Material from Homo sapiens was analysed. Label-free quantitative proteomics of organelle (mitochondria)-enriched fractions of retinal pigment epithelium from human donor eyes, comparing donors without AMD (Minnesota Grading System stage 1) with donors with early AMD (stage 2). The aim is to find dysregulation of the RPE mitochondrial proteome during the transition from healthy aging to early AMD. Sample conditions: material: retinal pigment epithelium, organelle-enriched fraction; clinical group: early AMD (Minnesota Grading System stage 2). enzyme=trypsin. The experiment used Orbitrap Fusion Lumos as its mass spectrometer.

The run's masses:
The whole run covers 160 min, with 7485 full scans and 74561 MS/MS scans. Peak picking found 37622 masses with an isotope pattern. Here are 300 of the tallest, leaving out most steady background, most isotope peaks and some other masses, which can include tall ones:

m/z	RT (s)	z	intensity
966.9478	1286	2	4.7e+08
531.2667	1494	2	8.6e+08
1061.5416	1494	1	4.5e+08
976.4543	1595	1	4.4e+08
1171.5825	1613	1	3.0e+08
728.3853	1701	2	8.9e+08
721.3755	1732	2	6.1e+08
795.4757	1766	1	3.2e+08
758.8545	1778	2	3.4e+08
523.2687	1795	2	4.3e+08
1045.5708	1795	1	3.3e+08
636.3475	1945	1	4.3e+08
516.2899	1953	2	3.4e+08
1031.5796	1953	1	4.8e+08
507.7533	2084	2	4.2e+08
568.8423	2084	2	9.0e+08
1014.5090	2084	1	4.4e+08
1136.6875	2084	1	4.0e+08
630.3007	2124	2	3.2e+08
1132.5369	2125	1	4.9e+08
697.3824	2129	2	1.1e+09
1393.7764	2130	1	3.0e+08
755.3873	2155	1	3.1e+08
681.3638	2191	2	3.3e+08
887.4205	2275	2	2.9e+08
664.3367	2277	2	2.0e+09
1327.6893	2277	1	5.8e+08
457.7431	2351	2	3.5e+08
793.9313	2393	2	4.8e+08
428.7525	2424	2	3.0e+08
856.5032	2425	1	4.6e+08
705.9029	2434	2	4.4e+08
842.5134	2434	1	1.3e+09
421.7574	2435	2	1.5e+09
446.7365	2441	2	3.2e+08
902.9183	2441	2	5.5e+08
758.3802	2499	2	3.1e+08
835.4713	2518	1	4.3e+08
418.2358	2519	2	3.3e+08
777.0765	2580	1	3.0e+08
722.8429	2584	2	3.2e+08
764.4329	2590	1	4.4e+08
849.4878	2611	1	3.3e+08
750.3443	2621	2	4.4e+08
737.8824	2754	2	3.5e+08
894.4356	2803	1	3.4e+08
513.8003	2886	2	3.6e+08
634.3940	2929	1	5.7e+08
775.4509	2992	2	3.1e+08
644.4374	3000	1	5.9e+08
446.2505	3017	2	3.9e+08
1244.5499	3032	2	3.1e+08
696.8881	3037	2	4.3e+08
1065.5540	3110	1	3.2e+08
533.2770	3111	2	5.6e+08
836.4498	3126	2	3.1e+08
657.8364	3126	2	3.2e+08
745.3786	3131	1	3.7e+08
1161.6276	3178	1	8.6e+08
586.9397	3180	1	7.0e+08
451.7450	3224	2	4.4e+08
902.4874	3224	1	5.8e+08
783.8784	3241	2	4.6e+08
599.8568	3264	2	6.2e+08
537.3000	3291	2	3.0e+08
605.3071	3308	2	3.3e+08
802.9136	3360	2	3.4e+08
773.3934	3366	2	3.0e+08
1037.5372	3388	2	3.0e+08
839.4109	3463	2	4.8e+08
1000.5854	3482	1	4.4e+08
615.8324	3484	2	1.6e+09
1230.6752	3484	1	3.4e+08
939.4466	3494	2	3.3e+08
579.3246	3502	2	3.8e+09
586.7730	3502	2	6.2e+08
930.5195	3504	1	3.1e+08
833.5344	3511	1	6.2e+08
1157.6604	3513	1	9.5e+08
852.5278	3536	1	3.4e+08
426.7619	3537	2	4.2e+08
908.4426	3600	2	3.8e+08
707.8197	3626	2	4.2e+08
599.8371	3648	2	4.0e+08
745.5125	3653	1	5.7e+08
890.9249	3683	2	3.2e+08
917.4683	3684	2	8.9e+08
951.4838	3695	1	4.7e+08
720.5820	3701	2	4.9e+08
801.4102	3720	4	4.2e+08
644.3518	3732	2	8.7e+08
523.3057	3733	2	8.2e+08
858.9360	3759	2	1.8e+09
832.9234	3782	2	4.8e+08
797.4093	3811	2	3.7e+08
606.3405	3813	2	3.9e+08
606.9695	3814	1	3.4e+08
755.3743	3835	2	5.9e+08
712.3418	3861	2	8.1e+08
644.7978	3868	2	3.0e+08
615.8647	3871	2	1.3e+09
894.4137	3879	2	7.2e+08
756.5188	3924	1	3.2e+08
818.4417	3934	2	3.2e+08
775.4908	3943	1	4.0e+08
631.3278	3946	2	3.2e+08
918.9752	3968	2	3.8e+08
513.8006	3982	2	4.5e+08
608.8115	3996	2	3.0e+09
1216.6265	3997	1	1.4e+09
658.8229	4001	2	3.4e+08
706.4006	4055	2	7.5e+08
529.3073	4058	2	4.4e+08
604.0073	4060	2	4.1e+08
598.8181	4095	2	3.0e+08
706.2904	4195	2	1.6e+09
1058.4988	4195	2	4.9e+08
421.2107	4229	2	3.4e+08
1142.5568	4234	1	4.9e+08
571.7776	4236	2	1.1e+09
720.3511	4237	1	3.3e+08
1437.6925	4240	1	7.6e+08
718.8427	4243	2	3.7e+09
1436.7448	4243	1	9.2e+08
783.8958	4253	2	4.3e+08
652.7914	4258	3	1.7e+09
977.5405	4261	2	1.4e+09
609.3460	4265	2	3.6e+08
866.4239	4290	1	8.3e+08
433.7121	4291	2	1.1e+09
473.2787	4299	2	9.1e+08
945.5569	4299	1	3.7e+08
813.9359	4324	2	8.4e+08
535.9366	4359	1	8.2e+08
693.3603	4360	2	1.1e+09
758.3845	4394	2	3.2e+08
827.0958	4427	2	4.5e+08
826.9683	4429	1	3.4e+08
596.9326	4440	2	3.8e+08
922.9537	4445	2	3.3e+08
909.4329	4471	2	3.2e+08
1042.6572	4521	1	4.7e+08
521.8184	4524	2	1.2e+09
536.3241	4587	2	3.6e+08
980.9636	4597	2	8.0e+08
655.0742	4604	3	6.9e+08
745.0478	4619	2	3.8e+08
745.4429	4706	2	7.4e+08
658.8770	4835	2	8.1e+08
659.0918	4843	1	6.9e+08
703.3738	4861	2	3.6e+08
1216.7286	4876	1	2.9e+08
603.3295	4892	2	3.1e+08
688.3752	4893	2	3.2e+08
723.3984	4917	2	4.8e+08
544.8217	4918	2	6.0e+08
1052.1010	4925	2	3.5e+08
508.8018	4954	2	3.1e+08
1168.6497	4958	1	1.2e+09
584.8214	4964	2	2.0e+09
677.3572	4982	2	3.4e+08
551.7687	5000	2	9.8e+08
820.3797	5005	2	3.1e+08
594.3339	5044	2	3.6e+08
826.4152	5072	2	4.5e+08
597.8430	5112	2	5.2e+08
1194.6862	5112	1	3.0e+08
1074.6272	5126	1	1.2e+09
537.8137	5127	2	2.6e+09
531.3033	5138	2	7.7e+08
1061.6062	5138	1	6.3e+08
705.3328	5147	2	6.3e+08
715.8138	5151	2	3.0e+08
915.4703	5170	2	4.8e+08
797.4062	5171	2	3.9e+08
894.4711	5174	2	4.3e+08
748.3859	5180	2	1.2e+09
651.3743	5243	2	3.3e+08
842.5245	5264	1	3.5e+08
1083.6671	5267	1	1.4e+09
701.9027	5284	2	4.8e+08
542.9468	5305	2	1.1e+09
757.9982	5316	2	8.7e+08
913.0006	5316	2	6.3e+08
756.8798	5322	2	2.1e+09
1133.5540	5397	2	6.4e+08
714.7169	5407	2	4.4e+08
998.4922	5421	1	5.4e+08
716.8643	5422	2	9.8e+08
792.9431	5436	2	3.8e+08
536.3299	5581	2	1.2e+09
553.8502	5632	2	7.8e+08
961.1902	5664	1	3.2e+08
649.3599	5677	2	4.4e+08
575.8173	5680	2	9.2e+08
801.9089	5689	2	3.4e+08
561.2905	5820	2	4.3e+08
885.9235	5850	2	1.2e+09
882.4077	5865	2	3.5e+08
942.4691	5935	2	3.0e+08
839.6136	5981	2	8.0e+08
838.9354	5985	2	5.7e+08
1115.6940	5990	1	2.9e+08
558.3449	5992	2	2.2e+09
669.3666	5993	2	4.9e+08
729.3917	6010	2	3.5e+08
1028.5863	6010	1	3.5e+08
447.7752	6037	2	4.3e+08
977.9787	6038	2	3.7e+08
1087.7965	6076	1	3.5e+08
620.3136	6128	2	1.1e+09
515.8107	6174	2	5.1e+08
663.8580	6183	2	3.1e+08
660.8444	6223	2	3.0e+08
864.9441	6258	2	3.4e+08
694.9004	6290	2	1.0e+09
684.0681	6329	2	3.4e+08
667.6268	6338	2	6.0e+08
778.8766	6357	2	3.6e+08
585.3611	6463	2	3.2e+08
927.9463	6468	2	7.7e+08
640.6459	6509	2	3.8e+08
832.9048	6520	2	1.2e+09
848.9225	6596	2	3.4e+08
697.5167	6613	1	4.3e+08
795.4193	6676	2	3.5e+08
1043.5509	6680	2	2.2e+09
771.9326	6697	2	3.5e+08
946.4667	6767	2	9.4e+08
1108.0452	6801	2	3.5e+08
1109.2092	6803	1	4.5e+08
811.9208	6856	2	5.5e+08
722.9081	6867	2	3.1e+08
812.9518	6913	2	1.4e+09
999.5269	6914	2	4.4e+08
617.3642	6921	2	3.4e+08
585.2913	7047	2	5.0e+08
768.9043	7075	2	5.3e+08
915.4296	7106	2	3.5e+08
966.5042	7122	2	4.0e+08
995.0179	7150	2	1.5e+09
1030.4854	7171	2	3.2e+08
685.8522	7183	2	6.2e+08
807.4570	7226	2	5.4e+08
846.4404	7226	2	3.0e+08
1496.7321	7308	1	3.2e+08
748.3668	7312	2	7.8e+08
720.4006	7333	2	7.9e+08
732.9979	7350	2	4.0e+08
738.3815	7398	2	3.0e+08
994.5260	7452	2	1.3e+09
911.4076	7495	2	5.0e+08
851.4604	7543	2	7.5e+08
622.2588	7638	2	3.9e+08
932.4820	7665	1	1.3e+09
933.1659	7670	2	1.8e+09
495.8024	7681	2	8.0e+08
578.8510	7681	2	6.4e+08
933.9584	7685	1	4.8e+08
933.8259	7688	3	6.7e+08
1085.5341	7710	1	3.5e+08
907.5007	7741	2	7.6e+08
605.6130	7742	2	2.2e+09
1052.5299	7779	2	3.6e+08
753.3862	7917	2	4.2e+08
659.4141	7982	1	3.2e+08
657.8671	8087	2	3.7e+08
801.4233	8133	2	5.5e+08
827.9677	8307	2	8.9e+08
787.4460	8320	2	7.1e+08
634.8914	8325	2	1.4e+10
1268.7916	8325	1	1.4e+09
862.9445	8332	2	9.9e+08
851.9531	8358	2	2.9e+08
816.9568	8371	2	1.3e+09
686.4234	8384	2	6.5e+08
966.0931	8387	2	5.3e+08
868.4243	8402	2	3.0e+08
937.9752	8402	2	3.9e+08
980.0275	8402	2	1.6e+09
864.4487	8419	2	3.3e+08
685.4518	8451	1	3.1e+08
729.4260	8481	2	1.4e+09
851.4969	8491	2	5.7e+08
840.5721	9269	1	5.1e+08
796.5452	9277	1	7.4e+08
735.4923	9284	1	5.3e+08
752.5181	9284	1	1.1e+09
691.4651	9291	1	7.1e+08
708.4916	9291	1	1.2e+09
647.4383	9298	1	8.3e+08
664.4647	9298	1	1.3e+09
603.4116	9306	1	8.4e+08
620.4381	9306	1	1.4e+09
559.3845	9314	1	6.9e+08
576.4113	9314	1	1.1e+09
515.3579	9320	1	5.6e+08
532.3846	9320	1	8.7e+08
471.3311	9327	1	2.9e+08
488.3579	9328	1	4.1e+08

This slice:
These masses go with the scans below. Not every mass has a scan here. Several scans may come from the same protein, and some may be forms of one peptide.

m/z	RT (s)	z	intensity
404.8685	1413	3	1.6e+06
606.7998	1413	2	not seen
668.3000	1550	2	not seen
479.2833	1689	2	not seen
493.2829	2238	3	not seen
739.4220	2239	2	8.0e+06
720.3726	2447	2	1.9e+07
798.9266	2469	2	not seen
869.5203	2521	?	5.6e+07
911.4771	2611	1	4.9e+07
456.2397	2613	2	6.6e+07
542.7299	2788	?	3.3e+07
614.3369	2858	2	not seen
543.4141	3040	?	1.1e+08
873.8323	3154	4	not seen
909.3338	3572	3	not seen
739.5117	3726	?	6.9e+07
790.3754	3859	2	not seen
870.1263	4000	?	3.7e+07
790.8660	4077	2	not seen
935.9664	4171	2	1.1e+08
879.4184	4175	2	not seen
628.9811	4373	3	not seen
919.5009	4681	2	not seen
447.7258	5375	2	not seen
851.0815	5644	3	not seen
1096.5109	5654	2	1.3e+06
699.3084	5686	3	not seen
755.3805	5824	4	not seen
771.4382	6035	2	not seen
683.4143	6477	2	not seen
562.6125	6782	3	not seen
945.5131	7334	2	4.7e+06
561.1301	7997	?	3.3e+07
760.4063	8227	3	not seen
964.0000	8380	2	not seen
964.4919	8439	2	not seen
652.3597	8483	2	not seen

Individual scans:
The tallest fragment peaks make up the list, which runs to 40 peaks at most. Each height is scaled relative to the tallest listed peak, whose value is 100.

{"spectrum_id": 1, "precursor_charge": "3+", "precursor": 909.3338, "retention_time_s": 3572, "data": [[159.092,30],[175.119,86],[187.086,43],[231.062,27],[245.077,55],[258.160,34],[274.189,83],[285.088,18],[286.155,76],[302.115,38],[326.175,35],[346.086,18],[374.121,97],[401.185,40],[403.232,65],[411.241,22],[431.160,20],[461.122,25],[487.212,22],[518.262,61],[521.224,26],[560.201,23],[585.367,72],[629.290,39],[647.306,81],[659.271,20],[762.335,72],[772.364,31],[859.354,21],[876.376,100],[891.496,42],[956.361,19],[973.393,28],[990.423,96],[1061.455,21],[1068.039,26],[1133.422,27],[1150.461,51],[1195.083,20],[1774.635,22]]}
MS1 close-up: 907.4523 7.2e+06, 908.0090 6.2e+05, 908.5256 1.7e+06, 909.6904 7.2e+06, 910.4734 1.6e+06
Shortlist:
1) VWDEEIDDDDDDNC(+57.02)NNDEDEVR: almost certain
Source protein: Ermin (ERMN, Q8TAM6)
Peaks accounted for: 876.38 = y7, 374.12 = internal DEE, 990.42 = y8, 175.12 = y1, 274.19 = y2, 647.31 = y5, 286.16 = b2, 762.34 = y6, 403.23 = y3, 518.26 = y4, 245.08 = internal DE, 1150.46 = y9, 401.19 = b3, 629.29 = y5-H2O, 302.12 = internal WD, 258.16 = a2, 772.36 = b6, 159.09 = imm W, 973.39 = y8-NH3, 231.06 = internal DD, 1133.42 = y9-NH3, 461.12 = internal DDDD, 560.20 = internal WDEE, 859.35 = y7-NH3, 431.16 = internal WDE, 659.27 = b5

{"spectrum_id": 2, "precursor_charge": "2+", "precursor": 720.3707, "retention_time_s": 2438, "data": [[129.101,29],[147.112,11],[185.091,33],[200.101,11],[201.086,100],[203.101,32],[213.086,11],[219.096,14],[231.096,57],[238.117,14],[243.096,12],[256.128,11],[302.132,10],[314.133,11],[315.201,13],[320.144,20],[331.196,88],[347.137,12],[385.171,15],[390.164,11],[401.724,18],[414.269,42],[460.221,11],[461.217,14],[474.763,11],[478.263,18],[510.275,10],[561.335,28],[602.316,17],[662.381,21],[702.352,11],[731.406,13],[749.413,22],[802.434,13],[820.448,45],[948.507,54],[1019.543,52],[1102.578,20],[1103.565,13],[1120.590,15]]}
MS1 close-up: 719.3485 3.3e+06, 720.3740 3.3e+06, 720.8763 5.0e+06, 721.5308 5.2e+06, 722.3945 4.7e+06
Shortlist:
1) KSVVFTSAQATTEA: almost certain
Source protein: Carbonic anhydrase 14 (CA14, Q9ULX7)
Peaks accounted for: 201.09 = y2-H2O, 231.10 = internal TE, 948.51 = b9, 1019.54 = b10, 820.45 = b8, 414.27 = b4, 185.09 = internal TT-H2O, 203.10 = internal TT, 561.34 = b5, 749.41 = b7, 662.38 = b6, 1102.58 = b11-H2O, 320.14 = y3, 401.72 = b8-H2O++, 602.32 = b12-H2O++, 1120.59 = b11, 219.10 = y2, 1103.57 = b11-NH3, 315.20 = b3, 731.41 = b7-H2O, 802.43 = b8-H2O, 213.09 = internal TE-H2O, 200.10 = internal AQ, 474.76 = b9++, 510.28 = b10++, 302.13 = y3-H2O

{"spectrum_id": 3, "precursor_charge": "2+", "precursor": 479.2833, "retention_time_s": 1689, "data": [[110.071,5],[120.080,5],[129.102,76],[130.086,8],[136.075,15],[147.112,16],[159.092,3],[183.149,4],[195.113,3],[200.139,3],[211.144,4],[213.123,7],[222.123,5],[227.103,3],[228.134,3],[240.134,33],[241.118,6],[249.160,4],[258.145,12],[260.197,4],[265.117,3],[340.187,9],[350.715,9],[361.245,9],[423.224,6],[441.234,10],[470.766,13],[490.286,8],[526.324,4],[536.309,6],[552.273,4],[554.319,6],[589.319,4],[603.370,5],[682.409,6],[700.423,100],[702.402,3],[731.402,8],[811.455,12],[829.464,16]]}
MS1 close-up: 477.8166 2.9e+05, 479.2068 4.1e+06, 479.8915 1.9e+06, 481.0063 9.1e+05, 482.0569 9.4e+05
Shortlist:
1) KEPLETLK: almost certain
Source protein: Mitochondrial amidoxime-reducing component 1 (MTARC1, Q5VT66)
Peaks accounted for: 700.42 = y6, 129.10 = y1-H2O, 240.13 = b2-H2O, 829.46 = y7, 147.11 = y1, 470.77 = prec-NH3++, 258.15 = b2, 811.46 = b7, 441.23 = internal PLET, 361.25 = y3, 350.72 = y6++, 340.19 = internal EPL, 490.29 = y4, 130.09 = y1-NH3, 241.12 = b2-NH3, 554.32 = internal PLETL, 682.41 = y6-H2O, 603.37 = y5, 183.15 = internal PL-CO, 211.14 = internal PL, 260.20 = y2, 227.10 = internal EP

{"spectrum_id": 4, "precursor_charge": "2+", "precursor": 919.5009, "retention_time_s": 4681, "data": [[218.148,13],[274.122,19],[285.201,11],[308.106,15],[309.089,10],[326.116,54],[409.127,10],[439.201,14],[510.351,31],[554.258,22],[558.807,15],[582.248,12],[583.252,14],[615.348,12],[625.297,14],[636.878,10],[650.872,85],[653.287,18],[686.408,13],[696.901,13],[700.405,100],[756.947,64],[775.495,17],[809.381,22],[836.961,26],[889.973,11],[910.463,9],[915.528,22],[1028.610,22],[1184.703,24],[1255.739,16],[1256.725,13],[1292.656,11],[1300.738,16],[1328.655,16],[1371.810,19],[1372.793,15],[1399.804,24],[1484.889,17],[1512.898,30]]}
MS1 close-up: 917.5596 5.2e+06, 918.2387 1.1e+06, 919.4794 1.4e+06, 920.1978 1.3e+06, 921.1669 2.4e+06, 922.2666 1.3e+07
Shortlist:
1) RKPKPPAPEDLAVIC(+57.02)F: almost certain
Source protein: Long-chain-fatty-acid--CoA ligase 1 (ACSL1, P33121)
Peaks accounted for: 700.41 = b13++, 650.87 = b12++, 756.95 = b14++, 326.12 = y2, 510.35 = b4, 1512.90 = b14, 836.96 = b15++, 1399.80 = b13, 274.12 = internal IC(+57.02), 1371.81 = a13, 775.50 = b7, 1484.89 = a14, 1300.74 = b12, 1328.66 = y12, 308.11 = y2-H2O, 558.81 = b10++, 439.20 = y3, 615.35 = b11++, 285.20 = b2

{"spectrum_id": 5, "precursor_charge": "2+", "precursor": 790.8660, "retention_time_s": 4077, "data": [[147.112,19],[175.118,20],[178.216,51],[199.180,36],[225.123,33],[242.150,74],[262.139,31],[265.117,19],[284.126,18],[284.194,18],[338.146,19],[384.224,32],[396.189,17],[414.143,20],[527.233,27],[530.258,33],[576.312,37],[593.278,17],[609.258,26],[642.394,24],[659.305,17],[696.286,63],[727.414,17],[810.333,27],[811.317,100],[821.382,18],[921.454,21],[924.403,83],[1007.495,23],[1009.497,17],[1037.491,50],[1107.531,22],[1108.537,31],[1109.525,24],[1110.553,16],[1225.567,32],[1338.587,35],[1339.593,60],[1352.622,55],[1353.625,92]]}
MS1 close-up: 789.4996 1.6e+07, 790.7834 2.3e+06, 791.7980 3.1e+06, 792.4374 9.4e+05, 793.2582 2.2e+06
Shortlist:
1) LQGNMLLN(+0.98)SSMEDK: almost certain
Source protein: Ermin (ERMN, Q8TAM6)
Peaks accounted for: 811.32 = y7, 924.40 = y8, 242.15 = b2, 696.29 = y6, 1339.59 = y12, 1037.49 = y9, 225.12 = b2-NH3, 262.14 = y2, 527.23 = b5-NH3, 609.26 = y5, 147.11 = y1, 396.19 = b4-NH3

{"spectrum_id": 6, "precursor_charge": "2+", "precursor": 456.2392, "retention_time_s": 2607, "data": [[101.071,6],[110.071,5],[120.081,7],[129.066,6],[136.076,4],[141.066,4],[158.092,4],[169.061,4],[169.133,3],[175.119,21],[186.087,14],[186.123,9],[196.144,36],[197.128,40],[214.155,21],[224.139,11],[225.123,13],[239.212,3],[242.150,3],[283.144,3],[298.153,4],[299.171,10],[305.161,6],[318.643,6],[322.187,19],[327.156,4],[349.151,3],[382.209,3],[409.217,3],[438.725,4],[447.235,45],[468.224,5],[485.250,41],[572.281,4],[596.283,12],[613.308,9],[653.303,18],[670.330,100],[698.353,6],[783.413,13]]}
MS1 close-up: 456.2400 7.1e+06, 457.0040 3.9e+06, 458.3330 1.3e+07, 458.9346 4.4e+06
Shortlist:
1) QLGQYFR: almost certain
Source protein: Carbonic anhydrase 14 (CA14, Q9ULX7)
Peaks accounted for: 670.33 = y5, 447.24 = prec-H2O++, 485.25 = y3, 175.12 = y1, 214.16 = a2, 322.19 = y2, 653.30 = y5-NH3, 186.09 = internal GQ, 225.12 = b2-NH3, 783.41 = y6, 596.28 = y4-NH3, 224.14 = b2-H2O, 299.17 = b3, 613.31 = y4, 120.08 = imm F, 305.16 = y2-NH3, 101.07 = a1, 468.22 = y3-NH3, 136.08 = imm Y, 327.16 = y5-NH3++, 572.28 = b5-H2O, 158.09 = y1-NH3, 349.15 = internal GQY, 409.22 = b4-H2O, 242.15 = b2

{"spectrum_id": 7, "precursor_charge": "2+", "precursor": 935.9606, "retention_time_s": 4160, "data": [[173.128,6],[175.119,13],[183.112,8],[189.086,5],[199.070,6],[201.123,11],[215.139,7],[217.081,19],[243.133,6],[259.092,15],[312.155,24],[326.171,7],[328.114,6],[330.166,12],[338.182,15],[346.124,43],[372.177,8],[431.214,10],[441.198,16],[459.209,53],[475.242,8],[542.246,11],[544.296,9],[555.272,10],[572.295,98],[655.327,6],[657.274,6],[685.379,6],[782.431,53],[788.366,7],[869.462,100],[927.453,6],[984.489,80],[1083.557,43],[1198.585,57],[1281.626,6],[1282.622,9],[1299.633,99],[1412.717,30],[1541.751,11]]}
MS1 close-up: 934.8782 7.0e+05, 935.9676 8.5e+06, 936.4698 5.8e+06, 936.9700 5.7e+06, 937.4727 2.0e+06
Shortlist:
1) ISEELTDVDSPLPHYR: almost certain
Source protein: Ermin (ERMN, Q8TAM6)
Peaks accounted for: 869.46 = y7, 1299.63 = b12, 572.30 = b5, 984.49 = y8, 1198.59 = y10, 459.21 = b4, 782.43 = y6, 1083.56 = y9, 346.12 = internal SEE, 1412.72 = y12, 312.16 = b3-H2O, 217.08 = internal SE, 441.20 = b4-H2O, 259.09 = internal EE, 338.18 = y2, 175.12 = y1, 330.17 = b3, 201.12 = b2, 1541.75 = y13, 431.21 = a4, 555.27 = y4-NH3, 1282.62 = b12-H2O M+1, 544.30 = a5, 475.24 = y3, 183.11 = b2-H2O, 372.18 = internal EEL, 788.37 = b7, 215.14 = internal LT, 1281.63 = b12-H2O, 655.33 = b6-H2O, 243.13 = internal EL, 173.13 = a2, 199.07 = internal SE-H2O, 927.45 = prec-NH3++, 685.38 = y5, 328.11 = internal SEE-H2O, 189.09 = internal SE-CO

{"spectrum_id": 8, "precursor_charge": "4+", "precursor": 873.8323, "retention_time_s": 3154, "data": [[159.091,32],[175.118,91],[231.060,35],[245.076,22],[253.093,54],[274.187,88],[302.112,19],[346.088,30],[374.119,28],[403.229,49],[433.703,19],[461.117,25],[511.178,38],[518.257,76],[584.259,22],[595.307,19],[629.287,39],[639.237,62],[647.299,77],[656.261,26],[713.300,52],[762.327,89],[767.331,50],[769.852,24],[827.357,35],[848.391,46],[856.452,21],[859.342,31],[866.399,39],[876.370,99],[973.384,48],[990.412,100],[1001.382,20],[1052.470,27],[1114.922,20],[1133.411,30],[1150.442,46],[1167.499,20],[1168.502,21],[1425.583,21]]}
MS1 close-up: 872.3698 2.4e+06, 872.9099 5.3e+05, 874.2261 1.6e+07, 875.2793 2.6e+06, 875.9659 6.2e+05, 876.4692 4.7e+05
Against scan 1, the neutral mass is about 766.32 Da heavier. Recurring here: scan 1's y2, y3, y4, y5, y6, y7, y8 and y9. Shifted by that mass: scan 1's b2 to 1052.47 (b8 here), b3 to 1167.50 (b9 here), b5 to 1425.58 (b11 here).
Shortlist:
1) HDEEQKVWDEEIDDDDDDNC(+57.02)NNDEDEVR: almost certain
Source protein: Ermin (ERMN, Q8TAM6)
Peaks accounted for: 990.41 = y8, 876.37 = y7, 175.12 = y1, 762.33 = y6, 274.19 = y2, 647.30 = y5, 518.26 = y4, 639.24 = b5, 253.09 = b2, 713.30 = b11++, 767.33 = b6, 403.23 = y3, 973.38 = y8-NH3, 1150.44 = y9, 848.39 = b7-H2O, 629.29 = y5-H2O, 866.40 = b7, 511.18 = b4, 231.06 = internal DD, 827.36 = b13++, 159.09 = imm W, 859.34 = y7-NH3, 346.09 = internal DDD, 1133.41 = y9-NH3, 374.12 = internal DEE, 1052.47 = b8, 461.12 = internal DDDD, 245.08 = internal DE, 584.26 = b9++, 1425.58 = b11, 1168.50 = b9 M+1, 1114.92 = b18++, 1167.50 = b9, 302.11 = internal WD, 433.70 = b7++

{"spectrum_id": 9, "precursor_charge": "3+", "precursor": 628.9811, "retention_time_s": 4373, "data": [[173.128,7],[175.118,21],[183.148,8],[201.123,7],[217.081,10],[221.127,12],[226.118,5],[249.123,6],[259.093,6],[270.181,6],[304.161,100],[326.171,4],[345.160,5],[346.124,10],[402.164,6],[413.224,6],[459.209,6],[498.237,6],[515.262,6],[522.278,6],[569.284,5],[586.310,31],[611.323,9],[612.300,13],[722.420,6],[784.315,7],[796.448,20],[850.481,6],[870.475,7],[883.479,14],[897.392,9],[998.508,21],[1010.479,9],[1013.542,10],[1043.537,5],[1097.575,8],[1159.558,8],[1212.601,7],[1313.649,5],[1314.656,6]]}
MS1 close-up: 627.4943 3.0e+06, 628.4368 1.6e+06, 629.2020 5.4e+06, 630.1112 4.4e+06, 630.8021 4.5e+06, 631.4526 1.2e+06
Relative to scan 7, this peptide measures about 14.01 Da heavier. The peaks in common include that scan's b2 and b4. Shifted by that mass: that scan's y6 to 796.45, y7 to 883.48, y8 to 998.51, y9 to 1097.58, y10 to 1212.60.
Shortlist:
1) ISEELTDVDSPLPHYR(+14.02): more likely than not
Source protein: Ermin (ERMN, Q8TAM6), if the peptide is right
Peaks accounted for: 586.31 = y4, 998.51 = y8, 796.45 = y6, 883.48 = y7, 346.12 = internal SEE, 1097.58 = y9, 201.12 = b2, 173.13 = a2, 1212.60 = y10, 1314.66 = y11 M+1, 459.21 = b4, 1313.65 = y11, 569.28 = y4-NH3

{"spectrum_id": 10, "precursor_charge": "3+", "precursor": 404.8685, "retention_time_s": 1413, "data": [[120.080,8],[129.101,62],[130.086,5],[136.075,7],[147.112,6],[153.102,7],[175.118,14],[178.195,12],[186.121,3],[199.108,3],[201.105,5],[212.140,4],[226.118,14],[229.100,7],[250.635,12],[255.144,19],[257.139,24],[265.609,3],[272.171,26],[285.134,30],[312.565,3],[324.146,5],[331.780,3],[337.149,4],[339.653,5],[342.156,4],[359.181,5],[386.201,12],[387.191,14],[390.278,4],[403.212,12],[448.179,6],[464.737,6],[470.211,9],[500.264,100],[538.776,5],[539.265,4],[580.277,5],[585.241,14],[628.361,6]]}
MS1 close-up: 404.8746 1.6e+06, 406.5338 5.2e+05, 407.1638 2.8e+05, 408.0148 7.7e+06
Shortlist:
1) HFGQDKPMPR: almost certain
Source protein: 17-beta-hydroxysteroid dehydrogenase type 2 (HSD17B2, P37059)
Peaks accounted for: 500.26 = y4, 285.13 = b2, 272.17 = y2, 257.14 = a2, 255.14 = y2-NH3, 175.12 = y1, 585.24 = b5, 250.64 = y4++, 403.21 = y3, 470.21 = b4, 120.08 = imm F, 229.10 = internal PM, 464.74 = y8++, 628.36 = y5, 448.18 = internal FGQD, 201.11 = internal PM-CO, 324.15 = b3-H2O, 359.18 = y9+++, 342.16 = b3

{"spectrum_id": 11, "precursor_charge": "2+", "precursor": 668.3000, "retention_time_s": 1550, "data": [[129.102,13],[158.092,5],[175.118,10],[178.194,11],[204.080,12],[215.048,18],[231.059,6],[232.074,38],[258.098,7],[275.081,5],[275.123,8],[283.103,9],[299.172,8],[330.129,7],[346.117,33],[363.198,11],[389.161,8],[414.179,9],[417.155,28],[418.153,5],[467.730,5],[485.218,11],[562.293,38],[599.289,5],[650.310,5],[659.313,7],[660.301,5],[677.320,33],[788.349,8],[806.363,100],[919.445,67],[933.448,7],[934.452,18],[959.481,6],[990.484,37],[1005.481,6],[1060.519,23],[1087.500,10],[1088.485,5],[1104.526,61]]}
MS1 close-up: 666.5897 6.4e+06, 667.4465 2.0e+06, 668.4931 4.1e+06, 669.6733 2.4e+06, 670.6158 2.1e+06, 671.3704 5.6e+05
Shortlist:
1) AC(+57.02)NAIEDAQSTR: almost certain
Source protein: Intermembrane lipid transfer protein VPS13C (VPS13C, Q709C8)
Peaks accounted for: 806.36 = y7, 919.45 = y8, 1104.53 = y10, 232.07 = b2, 562.29 = y5, 990.48 = y9, 677.32 = y6, 346.12 = b3, 417.16 = b4, 204.08 = a2, 363.20 = y3, 175.12 = y1, 1087.50 = y10-NH3, 788.35 = y7-H2O, 389.16 = a4, 299.17 = internal NAI, 659.31 = y6-H2O, 275.08 = internal C(+57.02)N, 158.09 = y1-NH3

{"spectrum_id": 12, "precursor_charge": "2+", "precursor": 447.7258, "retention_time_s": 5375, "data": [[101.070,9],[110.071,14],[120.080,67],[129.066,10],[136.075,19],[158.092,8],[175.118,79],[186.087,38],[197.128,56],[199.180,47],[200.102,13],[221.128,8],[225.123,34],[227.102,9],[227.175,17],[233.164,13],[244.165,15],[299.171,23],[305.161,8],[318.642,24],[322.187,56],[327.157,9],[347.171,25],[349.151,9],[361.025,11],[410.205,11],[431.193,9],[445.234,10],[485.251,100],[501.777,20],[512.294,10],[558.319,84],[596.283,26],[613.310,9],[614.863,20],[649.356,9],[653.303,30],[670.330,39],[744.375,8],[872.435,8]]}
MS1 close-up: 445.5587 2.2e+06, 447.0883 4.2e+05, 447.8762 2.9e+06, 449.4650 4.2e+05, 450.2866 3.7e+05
Compared with scan 6, the neutral mass is about 17.03 Da lighter. The peaks in common include that scan's y1, y2, y3, y4 and y5. Shifted by that mass: scan 6's b2 to 225.12.
Shortlist:
1) (-17.03)-QLGQYFR: almost certain
Source protein: Carbonic anhydrase 14 (CA14, Q9ULX7)
Peaks accounted for: 485.25 = y3, 175.12 = y1, 120.08 = imm F, 322.19 = y2, 197.13 = a2, 670.33 = y5, 186.09 = internal GQ, 225.12 = b2, 653.30 = y5-NH3, 596.28 = y4-NH3, 299.17 = internal LGQ, 136.08 = imm Y, 410.21 = b4, 101.07 = imm Q, 349.15 = internal GQY, 613.31 = y4, 327.16 = y5-NH3++, 158.09 = y1-NH3, 305.16 = y2-NH3

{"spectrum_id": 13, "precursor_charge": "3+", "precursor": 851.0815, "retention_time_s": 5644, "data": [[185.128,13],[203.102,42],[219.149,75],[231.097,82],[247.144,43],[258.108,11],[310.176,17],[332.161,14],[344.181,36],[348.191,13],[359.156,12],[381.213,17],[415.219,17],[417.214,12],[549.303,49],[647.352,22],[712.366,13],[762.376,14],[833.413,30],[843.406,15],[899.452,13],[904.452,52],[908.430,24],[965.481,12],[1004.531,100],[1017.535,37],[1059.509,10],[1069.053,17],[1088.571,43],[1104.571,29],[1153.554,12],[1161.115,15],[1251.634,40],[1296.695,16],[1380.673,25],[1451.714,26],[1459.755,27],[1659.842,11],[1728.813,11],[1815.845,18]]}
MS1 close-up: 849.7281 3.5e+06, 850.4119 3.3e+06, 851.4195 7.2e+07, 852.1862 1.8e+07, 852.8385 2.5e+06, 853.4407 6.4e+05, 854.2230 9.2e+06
Shortlist:
1) VFTSSTISGGYAEYALAADHTVYK: almost certain
Source protein: Quinone oxidoreductase (CRYZ, Q08257)
Peaks accounted for: 219.15 = a2, 904.45 = y8, 247.14 = b2, 1088.57 = y10, 1251.63 = y11, 1017.54 = y9, 833.41 = y7, 1451.71 = y13, 1380.67 = y12, 908.43 = y17++, 647.35 = y5, 1815.85 = y17, 310.18 = y2, 762.38 = y6, 348.19 = b3, 185.13 = internal AL, 417.21 = y7++, 1153.55 = b12-H2O, 258.11 = internal AAD, 1728.81 = y16
Looks chimeric with: TELAEPIAIRPTSETVMYPAYAK (3+), giving 231.10 = b2, 344.18 = b3, 381.21 = y3, 415.22 = b4, 549.30 = y5, 712.37 = y6, 843.41 = y7

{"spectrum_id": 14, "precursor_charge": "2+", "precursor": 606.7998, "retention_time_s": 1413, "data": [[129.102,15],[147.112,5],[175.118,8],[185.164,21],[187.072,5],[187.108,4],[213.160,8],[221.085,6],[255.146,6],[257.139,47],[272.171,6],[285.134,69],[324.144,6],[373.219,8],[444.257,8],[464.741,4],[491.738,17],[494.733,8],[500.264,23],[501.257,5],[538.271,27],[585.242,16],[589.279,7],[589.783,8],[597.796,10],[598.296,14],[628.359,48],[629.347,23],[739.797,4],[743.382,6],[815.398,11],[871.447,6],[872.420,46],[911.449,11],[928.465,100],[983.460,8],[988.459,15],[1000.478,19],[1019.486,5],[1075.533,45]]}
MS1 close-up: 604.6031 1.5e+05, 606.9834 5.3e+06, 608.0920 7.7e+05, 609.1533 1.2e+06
The same neutral mass as scan 10, at another charge and at about the same time. Recurring here: scan 10's b2, b5, y1, y2, y4, y5 and y8++.
Shortlist:
1) HFGQDKPMPR: almost certain
Source protein: 17-beta-hydroxysteroid dehydrogenase type 2 (HSD17B2, P37059)
Peaks accounted for: 928.47 = y8, 285.13 = b2, 628.36 = y5, 257.14 = a2, 1075.53 = y9, 538.27 = y9++, 500.26 = y4, 585.24 = b5, 598.30 = prec-H2O++ M+1, 597.80 = prec-H2O++, 175.12 = y1, 324.14 = b3-H2O, 743.38 = y6, 871.45 = y7, 255.15 = y2-NH3, 272.17 = y2, 464.74 = y8++

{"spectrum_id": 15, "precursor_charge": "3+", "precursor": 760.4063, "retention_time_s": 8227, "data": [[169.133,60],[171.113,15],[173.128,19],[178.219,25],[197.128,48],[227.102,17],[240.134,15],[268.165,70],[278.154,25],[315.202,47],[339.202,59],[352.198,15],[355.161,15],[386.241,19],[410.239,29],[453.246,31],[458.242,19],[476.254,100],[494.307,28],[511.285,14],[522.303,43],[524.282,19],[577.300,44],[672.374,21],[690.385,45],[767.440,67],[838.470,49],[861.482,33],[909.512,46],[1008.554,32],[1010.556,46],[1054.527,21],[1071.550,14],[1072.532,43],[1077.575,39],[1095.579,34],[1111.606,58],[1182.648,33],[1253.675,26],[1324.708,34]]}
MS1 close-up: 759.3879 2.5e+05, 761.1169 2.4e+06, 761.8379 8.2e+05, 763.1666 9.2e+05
Shortlist:
1) GITLHPELFSID(-18.01)NGLLTPTMK: highly likely
Source protein: Long-chain-fatty-acid--CoA ligase 1 (ACSL1, P33121)
Peaks accounted for: 476.25 = y4, 1111.61 = y20++, 690.39 = y6, 577.30 = y5, 522.30 = b5, 1077.58 = b10-H2O, 1095.58 = b10, 861.48 = b8, 1008.55 = b9, 494.31 = a5, 278.15 = y2, 672.37 = y6-H2O, 1054.53 = y10-NH3, 458.24 = y4-H2O, 227.10 = internal PE, 171.11 = b2, 352.20 = internal TLH, 1071.55 = y10

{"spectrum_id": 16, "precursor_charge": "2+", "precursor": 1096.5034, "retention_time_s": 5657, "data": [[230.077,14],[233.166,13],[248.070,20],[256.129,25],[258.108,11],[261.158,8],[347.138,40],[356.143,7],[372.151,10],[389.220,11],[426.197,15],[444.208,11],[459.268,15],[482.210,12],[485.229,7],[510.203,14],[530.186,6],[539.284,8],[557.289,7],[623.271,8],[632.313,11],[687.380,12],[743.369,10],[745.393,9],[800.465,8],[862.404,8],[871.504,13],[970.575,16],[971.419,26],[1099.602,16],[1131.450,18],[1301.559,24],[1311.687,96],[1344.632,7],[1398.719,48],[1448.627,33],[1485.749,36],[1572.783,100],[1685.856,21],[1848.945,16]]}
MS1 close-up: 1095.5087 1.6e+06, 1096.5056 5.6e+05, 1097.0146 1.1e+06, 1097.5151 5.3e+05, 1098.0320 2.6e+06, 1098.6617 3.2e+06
Shortlist: unassigned

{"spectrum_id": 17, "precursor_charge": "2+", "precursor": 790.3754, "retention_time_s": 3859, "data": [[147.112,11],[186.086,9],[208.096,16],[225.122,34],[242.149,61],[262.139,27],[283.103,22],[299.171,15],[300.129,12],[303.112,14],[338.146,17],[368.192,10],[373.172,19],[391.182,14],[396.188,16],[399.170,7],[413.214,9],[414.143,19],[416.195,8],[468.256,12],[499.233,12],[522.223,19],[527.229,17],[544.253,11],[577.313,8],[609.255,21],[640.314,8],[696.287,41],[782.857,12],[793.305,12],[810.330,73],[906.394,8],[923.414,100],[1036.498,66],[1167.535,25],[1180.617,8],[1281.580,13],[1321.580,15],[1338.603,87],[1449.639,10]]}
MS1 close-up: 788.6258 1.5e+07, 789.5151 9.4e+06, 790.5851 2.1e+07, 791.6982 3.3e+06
Relative to scan 5, this peptide measures about 0.98 Da lighter. Recurring here: that scan's b2, y1, y2, y5 and y6. Moved by the same mass: that scan's y7 to 810.33, y8 to 923.41, y9 to 1036.50, y12 to 1338.60.
Shortlist:
1) LQGNMLLNSSMEDK: almost certain
Source protein: Ermin (ERMN, Q8TAM6)
Peaks accounted for: 923.41 = y8, 1338.60 = y12, 810.33 = y7, 1036.50 = y9, 242.15 = b2, 696.29 = y6, 225.12 = b2-NH3, 262.14 = y2, 1167.54 = y10, 609.26 = y5, 373.17 = y3-H2O, 522.22 = y4, 527.23 = b5-NH3, 396.19 = b4-NH3, 1321.58 = y12-NH3, 299.17 = b3, 303.11 = internal GNM, 391.18 = y3, 1281.58 = y11, 300.13 = internal QGN, 793.31 = y7-NH3, 544.25 = b5, 147.11 = y1, 1449.64 = y13-NH3, 413.21 = b4, 186.09 = internal QG, 640.31 = b6-NH3, 906.39 = y8-NH3, 416.20 = internal GNML

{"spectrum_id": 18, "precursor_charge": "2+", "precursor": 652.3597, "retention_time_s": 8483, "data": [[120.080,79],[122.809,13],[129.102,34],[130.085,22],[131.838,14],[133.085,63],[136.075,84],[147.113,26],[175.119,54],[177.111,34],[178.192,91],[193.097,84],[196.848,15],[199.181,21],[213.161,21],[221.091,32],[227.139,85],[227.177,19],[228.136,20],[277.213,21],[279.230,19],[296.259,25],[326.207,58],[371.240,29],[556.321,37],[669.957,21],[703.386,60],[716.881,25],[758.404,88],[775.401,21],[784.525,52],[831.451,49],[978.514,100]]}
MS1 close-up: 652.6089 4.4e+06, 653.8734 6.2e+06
Shortlist:
1) (+42.01)-ALVFQFGQPVR: almost certain
Source protein: Trafficking kinesin-binding protein 1 (TRAK1, Q9UPV9)
Peaks accounted for: 978.51 = y8, 227.14 = b2, 120.08 = imm F, 703.39 = y6, 326.21 = b3, 175.12 = y1, 831.45 = y7, 556.32 = y5, 371.24 = y3

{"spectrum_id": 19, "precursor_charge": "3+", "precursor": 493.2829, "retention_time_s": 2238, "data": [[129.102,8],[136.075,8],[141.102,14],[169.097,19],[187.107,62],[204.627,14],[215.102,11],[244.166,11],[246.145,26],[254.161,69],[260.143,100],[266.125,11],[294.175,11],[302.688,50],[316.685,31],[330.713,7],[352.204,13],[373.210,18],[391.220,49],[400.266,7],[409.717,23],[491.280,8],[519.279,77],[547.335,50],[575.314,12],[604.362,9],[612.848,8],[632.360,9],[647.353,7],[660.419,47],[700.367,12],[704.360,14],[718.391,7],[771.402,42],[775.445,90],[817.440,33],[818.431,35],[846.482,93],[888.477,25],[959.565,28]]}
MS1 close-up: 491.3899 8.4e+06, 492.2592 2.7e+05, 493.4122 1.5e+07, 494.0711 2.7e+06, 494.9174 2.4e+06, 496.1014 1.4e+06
Shortlist:
1) RPHQIADLFRPK: almost certain
Source protein: Mitochondrial amidoxime-reducing component 1 (MTARC1, Q5VT66)
Peaks accounted for: 260.14 = b4++, 846.48 = y7, 775.45 = y6, 519.28 = b4, 254.16 = b2, 187.11 = b3-H2O++, 547.34 = y4, 391.22 = b3, 660.42 = y5, 818.43 = b7, 316.69 = b5++, 959.57 = y8, 409.72 = b7++, 373.21 = b3-H2O, 352.20 = b6++, 244.17 = y2, 266.13 = internal HQ, 632.36 = b5, 612.85 = y10++, 491.28 = a4, 129.10 = y1-H2O, 400.27 = y3, 330.71 = y5++

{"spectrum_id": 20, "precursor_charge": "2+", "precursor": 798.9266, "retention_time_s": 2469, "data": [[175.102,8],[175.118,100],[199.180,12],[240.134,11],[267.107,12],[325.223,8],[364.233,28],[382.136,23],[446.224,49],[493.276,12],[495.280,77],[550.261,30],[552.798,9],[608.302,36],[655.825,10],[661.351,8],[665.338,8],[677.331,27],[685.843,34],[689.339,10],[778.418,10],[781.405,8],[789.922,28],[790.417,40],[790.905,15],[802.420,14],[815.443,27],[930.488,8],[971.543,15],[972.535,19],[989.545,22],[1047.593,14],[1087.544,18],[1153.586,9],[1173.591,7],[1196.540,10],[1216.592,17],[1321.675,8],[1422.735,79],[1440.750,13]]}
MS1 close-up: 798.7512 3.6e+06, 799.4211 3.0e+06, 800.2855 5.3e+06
Shortlist:
1) LIHEDGIIRPYDR: almost certain
Source protein: Intermembrane lipid transfer protein VPS13C (VPS13C, Q709C8)
Peaks accounted for: 175.12 = y1, 1422.74 = b12, 495.28 = y8++, 790.42 = prec-NH3++, 608.30 = b5, 685.84 = y11++, 550.26 = y4, 789.92 = prec-H2O++, 364.23 = b3, 677.33 = y11-NH3++, 382.14 = internal HED, 989.55 = y8, 1087.54 = y9-NH3, 1216.59 = y10-NH3, 971.54 = y8-H2O, 1047.59 = b9, 802.42 = y6-NH3, 199.18 = a2, 267.11 = internal HE, 493.28 = b4, 689.34 = y5-NH3, 552.80 = y9++

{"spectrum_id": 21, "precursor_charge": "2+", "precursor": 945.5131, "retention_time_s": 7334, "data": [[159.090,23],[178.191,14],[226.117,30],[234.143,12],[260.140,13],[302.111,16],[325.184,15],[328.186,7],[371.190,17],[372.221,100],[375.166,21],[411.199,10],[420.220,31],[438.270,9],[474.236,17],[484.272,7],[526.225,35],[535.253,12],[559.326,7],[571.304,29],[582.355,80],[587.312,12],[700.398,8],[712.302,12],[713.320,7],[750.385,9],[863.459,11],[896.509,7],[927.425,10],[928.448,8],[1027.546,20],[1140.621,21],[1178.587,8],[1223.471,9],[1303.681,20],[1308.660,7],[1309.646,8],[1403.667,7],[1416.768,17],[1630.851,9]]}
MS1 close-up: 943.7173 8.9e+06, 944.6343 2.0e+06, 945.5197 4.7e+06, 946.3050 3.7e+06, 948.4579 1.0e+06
Shortlist:
1) MKDVLYLMNSIPLPQK: almost certain
Source protein: Intermembrane lipid transfer protein VPS13C (VPS13C, Q709C8)
Peaks accounted for: 372.22 = y3, 582.36 = y5, 226.12 = internal PQ, 1140.62 = y10, 375.17 = b3, 1303.68 = y11, 1027.55 = y9, 1416.77 = y12, 474.24 = b4, 260.14 = b2, 587.31 = b5, 863.46 = b7, 750.39 = b6, 1630.85 = y14, 896.51 = y8, 328.19 = internal DVL, 1308.66 = b11

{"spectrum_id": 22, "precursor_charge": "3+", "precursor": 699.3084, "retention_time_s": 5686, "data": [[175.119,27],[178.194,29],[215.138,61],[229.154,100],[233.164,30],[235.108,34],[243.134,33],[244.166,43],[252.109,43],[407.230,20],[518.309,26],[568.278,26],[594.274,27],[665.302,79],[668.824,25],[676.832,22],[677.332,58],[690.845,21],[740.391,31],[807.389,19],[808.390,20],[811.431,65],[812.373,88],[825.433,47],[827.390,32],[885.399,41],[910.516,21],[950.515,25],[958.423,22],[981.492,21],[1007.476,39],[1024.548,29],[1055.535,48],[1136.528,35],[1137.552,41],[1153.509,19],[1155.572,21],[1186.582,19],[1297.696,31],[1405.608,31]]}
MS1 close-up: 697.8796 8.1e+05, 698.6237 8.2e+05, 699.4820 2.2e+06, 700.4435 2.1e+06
Shortlist:
1) GGHINDAFMTEDERLT(+79.97)PL: highly likely
Source protein: Collectrin (CLTRN, Q9HBJ8)
Peaks accounted for: 229.15 = y2, 812.37 = b8, 665.30 = b7, 1055.54 = y9-H3PO4, 825.43 = y7-H3PO4, 252.11 = b3, 885.40 = b16-H3PO4++, 594.27 = b6, 808.39 = y6, 1186.58 = y10-H3PO4, 1153.51 = y9

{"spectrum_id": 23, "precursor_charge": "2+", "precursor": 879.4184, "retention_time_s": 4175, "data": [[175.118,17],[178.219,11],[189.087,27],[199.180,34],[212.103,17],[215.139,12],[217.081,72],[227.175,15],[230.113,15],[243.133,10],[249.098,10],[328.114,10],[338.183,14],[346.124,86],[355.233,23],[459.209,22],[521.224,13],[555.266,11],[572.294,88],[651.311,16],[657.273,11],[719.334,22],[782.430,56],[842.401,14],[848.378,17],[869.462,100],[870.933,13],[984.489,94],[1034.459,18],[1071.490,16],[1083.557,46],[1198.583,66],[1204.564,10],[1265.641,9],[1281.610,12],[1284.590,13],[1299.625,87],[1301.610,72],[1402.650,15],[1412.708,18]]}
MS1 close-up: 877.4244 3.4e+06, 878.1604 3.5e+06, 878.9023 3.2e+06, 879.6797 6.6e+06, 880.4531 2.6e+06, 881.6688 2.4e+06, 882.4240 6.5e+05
Against scan 7, the neutral mass is about 113.08 Da lighter. Shared peaks include that scan's y1, y2, y6, y7, y8, y9, y10 and y12. Shifted by that mass: that scan's b3 to 217.08 (b2 here), b4 to 346.12 (b3 here), b5 to 459.21 (b4 here), y5 to 572.29 (y4 here).
Shortlist:
1) SEELTDVDSPLPHYR: almost certain
Source protein: Ermin (ERMN, Q8TAM6)
Peaks accounted for: 869.46 = y7, 984.49 = y8, 572.29 = y4, 1299.63 = y11, 346.12 = b3, 217.08 = b2, 1198.58 = y10, 782.43 = y6, 1083.56 = y9, 189.09 = a2, 459.21 = b4, 1412.71 = y12, 175.12 = y1, 1402.65 = b13-H2O, 338.18 = y2, 215.14 = internal LT, 1281.61 = y11-H2O, 657.27 = b6-H2O, 555.27 = y4-NH3, 243.13 = internal EL, 328.11 = b3-H2O

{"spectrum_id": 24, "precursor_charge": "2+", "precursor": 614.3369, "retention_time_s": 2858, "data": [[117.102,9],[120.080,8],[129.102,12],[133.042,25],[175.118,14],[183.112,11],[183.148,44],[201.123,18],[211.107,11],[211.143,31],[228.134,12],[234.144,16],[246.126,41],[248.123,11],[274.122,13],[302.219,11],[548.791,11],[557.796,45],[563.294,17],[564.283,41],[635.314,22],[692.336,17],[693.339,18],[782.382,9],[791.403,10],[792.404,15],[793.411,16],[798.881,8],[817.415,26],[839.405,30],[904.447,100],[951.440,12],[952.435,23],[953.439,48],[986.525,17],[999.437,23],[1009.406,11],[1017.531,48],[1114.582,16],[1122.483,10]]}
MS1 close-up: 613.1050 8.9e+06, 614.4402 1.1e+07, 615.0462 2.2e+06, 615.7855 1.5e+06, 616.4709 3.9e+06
Shortlist:
1) IPLSGSNQE(+14.02)IR: about even
2) IPLSGSNQEIR(+14.02): less likely
Localization is not certain.
Source protein: Ermin (ERMN, Q8TAM6), if the peptide is right
Peaks accounted for, taking the likeliest candidate: 904.45 = y8, 1017.53 = y9, 557.80 = y10++, 183.15 = a2, 211.14 = b2, 817.42 = y7, 1114.58 = y10, 175.12 = y1, 548.79 = y10-H2O++

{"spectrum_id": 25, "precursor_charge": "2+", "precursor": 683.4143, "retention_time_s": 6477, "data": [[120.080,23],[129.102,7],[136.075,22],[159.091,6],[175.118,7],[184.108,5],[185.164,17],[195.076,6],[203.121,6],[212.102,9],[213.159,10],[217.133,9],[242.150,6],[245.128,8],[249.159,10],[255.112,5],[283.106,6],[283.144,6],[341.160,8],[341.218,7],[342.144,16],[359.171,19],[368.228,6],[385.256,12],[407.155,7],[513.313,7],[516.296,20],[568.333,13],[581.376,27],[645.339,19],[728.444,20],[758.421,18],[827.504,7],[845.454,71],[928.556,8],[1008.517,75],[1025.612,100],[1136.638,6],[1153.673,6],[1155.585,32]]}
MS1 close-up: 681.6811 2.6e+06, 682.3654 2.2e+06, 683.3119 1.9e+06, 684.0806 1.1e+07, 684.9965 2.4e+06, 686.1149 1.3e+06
Shortlist:
1) VLQPTVFPVVPR(+14.02): about even
Source protein: Long-chain-fatty-acid--CoA ligase 1 (ACSL1, P33121), if the peptide is right
Peaks accounted for: 1025.61 = y9, 581.38 = y5, 120.08 = imm F, 728.44 = y6, 185.16 = a2, 568.33 = y10-H2O++, 385.26 = y3, 213.16 = b2, 928.56 = y8, 341.22 = b3, 827.50 = y7, 513.31 = y9++, 1153.67 = y10, 368.23 = y3-NH3, 1136.64 = y10-NH3

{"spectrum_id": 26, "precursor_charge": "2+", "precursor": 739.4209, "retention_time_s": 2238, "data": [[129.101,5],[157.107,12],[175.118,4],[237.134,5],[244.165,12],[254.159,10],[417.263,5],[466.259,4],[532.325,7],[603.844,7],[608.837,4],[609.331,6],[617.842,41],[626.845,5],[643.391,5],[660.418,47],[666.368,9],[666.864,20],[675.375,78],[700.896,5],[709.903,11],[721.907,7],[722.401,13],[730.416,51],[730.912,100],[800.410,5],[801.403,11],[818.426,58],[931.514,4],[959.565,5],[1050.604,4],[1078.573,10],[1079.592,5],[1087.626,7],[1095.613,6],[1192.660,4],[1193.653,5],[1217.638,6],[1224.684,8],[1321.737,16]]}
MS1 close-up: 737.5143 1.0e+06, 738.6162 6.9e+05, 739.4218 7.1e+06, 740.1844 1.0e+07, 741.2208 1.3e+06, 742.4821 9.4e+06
Same neutral mass as scan 19, in a different charge state and at about the same time. Shared peaks include that scan's b2, b7, y2, y5 and y8.
Shortlist:
1) RPHQIADLFRPK: almost certain
Source protein: Mitochondrial amidoxime-reducing component 1 (MTARC1, Q5VT66)
Peaks accounted for: 730.91 = prec-NH3++, 818.43 = b7, 730.42 = prec-H2O++, 660.42 = y5, 617.84 = b10++, 1321.74 = y11, 244.17 = y2, 801.40 = b7-NH3, 254.16 = b2, 1078.57 = b9, 666.37 = b11++, 1224.68 = y10, 1087.63 = y9, 603.84 = y10-H2O++, 609.33 = b10-NH3++, 959.57 = y8, 129.10 = y1-H2O, 800.41 = b7-H2O, 417.26 = internal LFR, 643.39 = y5-NH3, 237.13 = b2-NH3, 931.51 = b8, 608.84 = b10-H2O++, 466.26 = b8++

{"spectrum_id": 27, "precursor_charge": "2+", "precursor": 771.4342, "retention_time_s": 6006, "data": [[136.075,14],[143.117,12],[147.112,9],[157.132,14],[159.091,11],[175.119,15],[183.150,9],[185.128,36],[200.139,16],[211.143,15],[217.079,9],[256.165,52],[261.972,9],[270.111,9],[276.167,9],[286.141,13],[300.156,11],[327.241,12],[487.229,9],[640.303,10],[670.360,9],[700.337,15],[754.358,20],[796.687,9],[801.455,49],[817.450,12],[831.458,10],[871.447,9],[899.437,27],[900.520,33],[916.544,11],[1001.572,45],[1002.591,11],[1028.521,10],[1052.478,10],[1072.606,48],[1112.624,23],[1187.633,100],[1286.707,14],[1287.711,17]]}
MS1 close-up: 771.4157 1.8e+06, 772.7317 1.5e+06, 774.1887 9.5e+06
Shortlist:
1) LAAVDATVNKALAER: almost certain
Source protein: Protein disulfide-isomerase A5 (PDIA5, Q14554)
Peaks accounted for: 1187.63 = y11, 256.17 = b3, 801.46 = y7, 1072.61 = y10, 1001.57 = y9, 185.13 = b2, 900.52 = y8, 1287.71 = y12 M+1, 200.14 = internal KA, 175.12 = y1, 157.13 = a2, 1286.71 = y12, 286.14 = internal AVD

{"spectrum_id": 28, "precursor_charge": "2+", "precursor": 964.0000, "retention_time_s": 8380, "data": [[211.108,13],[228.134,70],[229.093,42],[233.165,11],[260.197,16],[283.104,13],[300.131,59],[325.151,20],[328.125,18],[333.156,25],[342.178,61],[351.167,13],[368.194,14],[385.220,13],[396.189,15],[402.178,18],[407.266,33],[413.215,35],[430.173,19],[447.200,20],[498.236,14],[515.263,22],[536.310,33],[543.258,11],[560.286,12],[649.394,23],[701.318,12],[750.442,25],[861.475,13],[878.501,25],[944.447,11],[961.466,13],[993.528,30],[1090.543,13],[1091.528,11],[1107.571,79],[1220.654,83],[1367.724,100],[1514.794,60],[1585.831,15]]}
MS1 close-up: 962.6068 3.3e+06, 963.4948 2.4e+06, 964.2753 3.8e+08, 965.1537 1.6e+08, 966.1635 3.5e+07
Shortlist:
1) INNAFFLNDQTLEFLK: almost certain
Source protein: Collectrin (CLTRN, Q9HBJ8)
Peaks accounted for: 1367.72 = y11, 1220.65 = y10, 1107.57 = y9, 228.13 = b2, 342.18 = b3, 1514.79 = y12, 300.13 = internal NNA, 229.09 = internal NN, 413.22 = b4, 536.31 = y4, 407.27 = y3, 993.53 = y8, 333.16 = internal NAF, 750.44 = y6, 878.50 = y7, 649.39 = y5, 325.15 = b3-NH3, 447.20 = internal NNAF, 260.20 = y2, 396.19 = b4-NH3, 1585.83 = y13, 211.11 = b2-NH3, 861.48 = y7-NH3, 1090.54 = y9-NH3, 385.22 = a4, 560.29 = b5, 543.26 = b5-NH3

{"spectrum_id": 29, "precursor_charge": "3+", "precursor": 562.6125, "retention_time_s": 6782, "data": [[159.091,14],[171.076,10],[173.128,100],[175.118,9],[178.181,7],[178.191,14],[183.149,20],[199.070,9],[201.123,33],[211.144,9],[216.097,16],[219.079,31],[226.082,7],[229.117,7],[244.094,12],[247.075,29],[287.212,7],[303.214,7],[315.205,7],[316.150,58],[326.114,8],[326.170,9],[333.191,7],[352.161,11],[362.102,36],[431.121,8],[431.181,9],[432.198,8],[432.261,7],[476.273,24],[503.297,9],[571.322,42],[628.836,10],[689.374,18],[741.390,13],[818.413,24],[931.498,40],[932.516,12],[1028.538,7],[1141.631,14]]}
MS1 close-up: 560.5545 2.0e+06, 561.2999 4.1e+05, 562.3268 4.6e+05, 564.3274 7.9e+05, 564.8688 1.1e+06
Shortlist:
1) NEWDPIIEWAEKR: almost certain
Source protein: ATP synthase mitochondrial F1 complex assembly factor 2 (ATPAF2, Q8N5M1)
Peaks accounted for: 571.32 = y9++, 931.50 = y7, 818.41 = y6, 689.37 = y5, 216.10 = a2, 159.09 = imm W, 1141.63 = y9, 244.09 = b2, 628.84 = y10++, 503.30 = y4, 175.12 = y1, 326.17 = internal DPI, 303.21 = y2, 226.08 = b2-H2O, 432.26 = y3

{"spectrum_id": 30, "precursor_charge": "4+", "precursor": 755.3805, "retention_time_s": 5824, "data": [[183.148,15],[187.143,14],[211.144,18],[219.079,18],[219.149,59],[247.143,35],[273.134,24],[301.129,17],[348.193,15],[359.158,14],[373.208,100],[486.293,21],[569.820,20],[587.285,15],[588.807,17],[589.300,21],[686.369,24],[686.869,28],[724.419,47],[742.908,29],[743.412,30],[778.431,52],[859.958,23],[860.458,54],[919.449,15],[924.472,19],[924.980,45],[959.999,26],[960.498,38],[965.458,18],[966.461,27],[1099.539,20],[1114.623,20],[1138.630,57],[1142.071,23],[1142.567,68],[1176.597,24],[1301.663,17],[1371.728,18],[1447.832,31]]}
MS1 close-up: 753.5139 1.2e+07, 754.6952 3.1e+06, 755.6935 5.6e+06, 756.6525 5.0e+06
Relative to scan 13, this peptide measures about 467.27 Da heavier. Recurring here: scan 13's b2 and b3. Shifted by that mass, divided by the ion's charge: that scan's y5 to 1114.62 (y9 here), y8 to 1371.73 (y12 here), y17++ to 1142.07 (y21++ here).
Shortlist:
1) VFTSSTISGGYAEYALAADHTVYKLPEK: highly likely
Source protein: Quinone oxidoreductase (CRYZ, Q08257)
Peaks accounted for: 373.21 = y3, 219.15 = a2, 778.43 = y14++, 960.50 = y17++ M+1, 247.14 = b2, 743.41 = y13++ M+1, 742.91 = y13++, 686.87 = y12++ M+1, 960.00 = y17++, 686.37 = y12++, 1142.07 = y21++, 859.96 = y15++, 486.29 = y4, 1114.62 = y9, 924.47 = y16++, 211.14 = internal LP, 1371.73 = y12, 183.15 = internal LP-CO, 919.45 = b10-H2O, 348.19 = b3

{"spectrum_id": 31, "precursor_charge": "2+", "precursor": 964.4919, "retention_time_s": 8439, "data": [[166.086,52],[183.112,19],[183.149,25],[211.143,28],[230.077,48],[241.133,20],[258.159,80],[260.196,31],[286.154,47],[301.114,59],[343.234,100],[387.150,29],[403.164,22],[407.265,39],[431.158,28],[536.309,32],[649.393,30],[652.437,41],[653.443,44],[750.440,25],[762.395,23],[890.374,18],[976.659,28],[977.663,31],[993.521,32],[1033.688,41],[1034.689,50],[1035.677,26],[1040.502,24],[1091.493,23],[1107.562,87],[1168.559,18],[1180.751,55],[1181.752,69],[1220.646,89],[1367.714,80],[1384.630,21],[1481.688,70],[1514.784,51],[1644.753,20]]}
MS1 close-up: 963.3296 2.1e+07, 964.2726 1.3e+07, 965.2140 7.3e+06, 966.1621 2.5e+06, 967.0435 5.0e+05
Compared with scan 28, the neutral mass is about 0.98 Da heavier. Shared peaks include that scan's y4, y5, y6, y8, y9, y10, y11 and y12.
Shortlist:
1) IN(+0.98)NAFFLNDQTLEFLK: more likely than not
2) INN(+0.98)AFFLNDQTLEFLK: less likely
Localization is not certain.
Source protein: Collectrin (CLTRN, Q9HBJ8)
Peaks accounted for, taking the likeliest candidate: 1220.65 = y10, 1107.56 = y9, 1367.71 = y11, 301.11 = internal N(+0.98)NA, 1514.78 = y12, 407.27 = y3, 536.31 = y4, 993.52 = y8, 260.20 = y2, 649.39 = y5, 750.44 = y6

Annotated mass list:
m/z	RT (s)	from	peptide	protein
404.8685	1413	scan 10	HFGQDKPMPR	HSD17B2
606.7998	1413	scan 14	HFGQDKPMPR	HSD17B2
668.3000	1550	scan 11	AC(+57.02)NAIEDAQSTR	VPS13C
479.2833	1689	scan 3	KEPLETLK	MTARC1
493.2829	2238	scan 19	RPHQIADLFRPK	MTARC1
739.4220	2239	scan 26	RPHQIADLFRPK	MTARC1
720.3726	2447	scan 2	KSVVFTSAQATTEA	CA14
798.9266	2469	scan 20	LIHEDGIIRPYDR	VPS13C
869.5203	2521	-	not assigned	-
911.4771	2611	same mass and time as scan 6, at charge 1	QLGQYFR	CA14
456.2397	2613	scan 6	QLGQYFR	CA14
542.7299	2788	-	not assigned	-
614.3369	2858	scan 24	IPLSGSNQE(+14.02)IR (uncertain)	ERMN, if the peptide is right
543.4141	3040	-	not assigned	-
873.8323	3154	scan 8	HDEEQKVWDEEIDDDDDDNC(+57.02)NNDEDEVR	ERMN
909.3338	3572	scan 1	VWDEEIDDDDDDNC(+57.02)NNDEDEVR	ERMN
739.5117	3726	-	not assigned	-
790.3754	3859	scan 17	LQGNMLLNSSMEDK	ERMN
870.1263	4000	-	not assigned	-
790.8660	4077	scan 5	LQGNMLLN(+0.98)SSMEDK	ERMN
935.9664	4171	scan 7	ISEELTDVDSPLPHYR	ERMN
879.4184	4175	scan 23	SEELTDVDSPLPHYR	ERMN
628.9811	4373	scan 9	ISEELTDVDSPLPHYR(+14.02) (uncertain)	ERMN, if the peptide is right
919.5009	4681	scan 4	RKPKPPAPEDLAVIC(+57.02)F	ACSL1
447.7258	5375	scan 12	(-17.03)-QLGQYFR	CA14
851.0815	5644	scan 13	VFTSSTISGGYAEYALAADHTVYK	CRYZ
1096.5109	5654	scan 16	not assigned	-
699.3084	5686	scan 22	GGHINDAFMTEDERLT(+79.97)PL	CLTRN
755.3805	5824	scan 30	VFTSSTISGGYAEYALAADHTVYKLPEK	CRYZ
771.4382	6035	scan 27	LAAVDATVNKALAER	PDIA5
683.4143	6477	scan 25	VLQPTVFPVVPR(+14.02) (uncertain)	ACSL1, if the peptide is right
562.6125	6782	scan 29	NEWDPIIEWAEKR	ATPAF2
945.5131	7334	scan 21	MKDVLYLMNSIPLPQK	VPS13C
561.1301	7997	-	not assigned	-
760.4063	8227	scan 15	GITLHPELFSID(-18.01)NGLLTPTMK	ACSL1
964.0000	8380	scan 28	INNAFFLNDQTLEFLK	CLTRN
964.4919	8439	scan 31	IN(+0.98)NAFFLNDQTLEFLK (site uncertain)	CLTRN
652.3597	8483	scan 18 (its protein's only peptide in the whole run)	(+42.01)-ALVFQFGQPVR	TRAK1 (rests on one peptide)

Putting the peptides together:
- Scans 1, 5, 7, 8, 17 and 23: 5 peptides of Ermin (ERMN, Q8TAM6). These scans cover residues 29-44, 64-77 and 175-202 of its 284 residues. Scans 9 and 24 may belong here too.
- Scans 2, 6 and 12: 2 peptides of Carbonic anhydrase 14 (CA14, Q9ULX7). These scans cover residues 205-211 and 324-337 of its 337 residues.
- Scans 3, 19 and 26: 2 peptides of Mitochondrial amidoxime-reducing component 1 (MTARC1, Q5VT66). These scans cover residues 191-202 and 288-295 of its 337 residues.
- Scans 4 and 15: 2 peptides of Long-chain-fatty-acid--CoA ligase 1 (ACSL1, P33121). These scans cover residues 260-275 and 655-675 of its 698 residues. Scan 25 may belong here too.
- Scans 11, 20 and 21: 3 peptides of Intermembrane lipid transfer protein VPS13C (VPS13C, Q709C8). These scans cover residues 822-837, 3599-3611 and 3722-3733 of its 3753 residues.
- Scans 13 and 30: 2 peptides of Quinone oxidoreductase (CRYZ, Q08257). These scans cover residues 93-120 of its 329 residues.
- Scans 22, 28 and 31: 2 peptides of Collectrin (CLTRN, Q9HBJ8). These scans cover residues 112-127 and 205-222 of its 222 residues.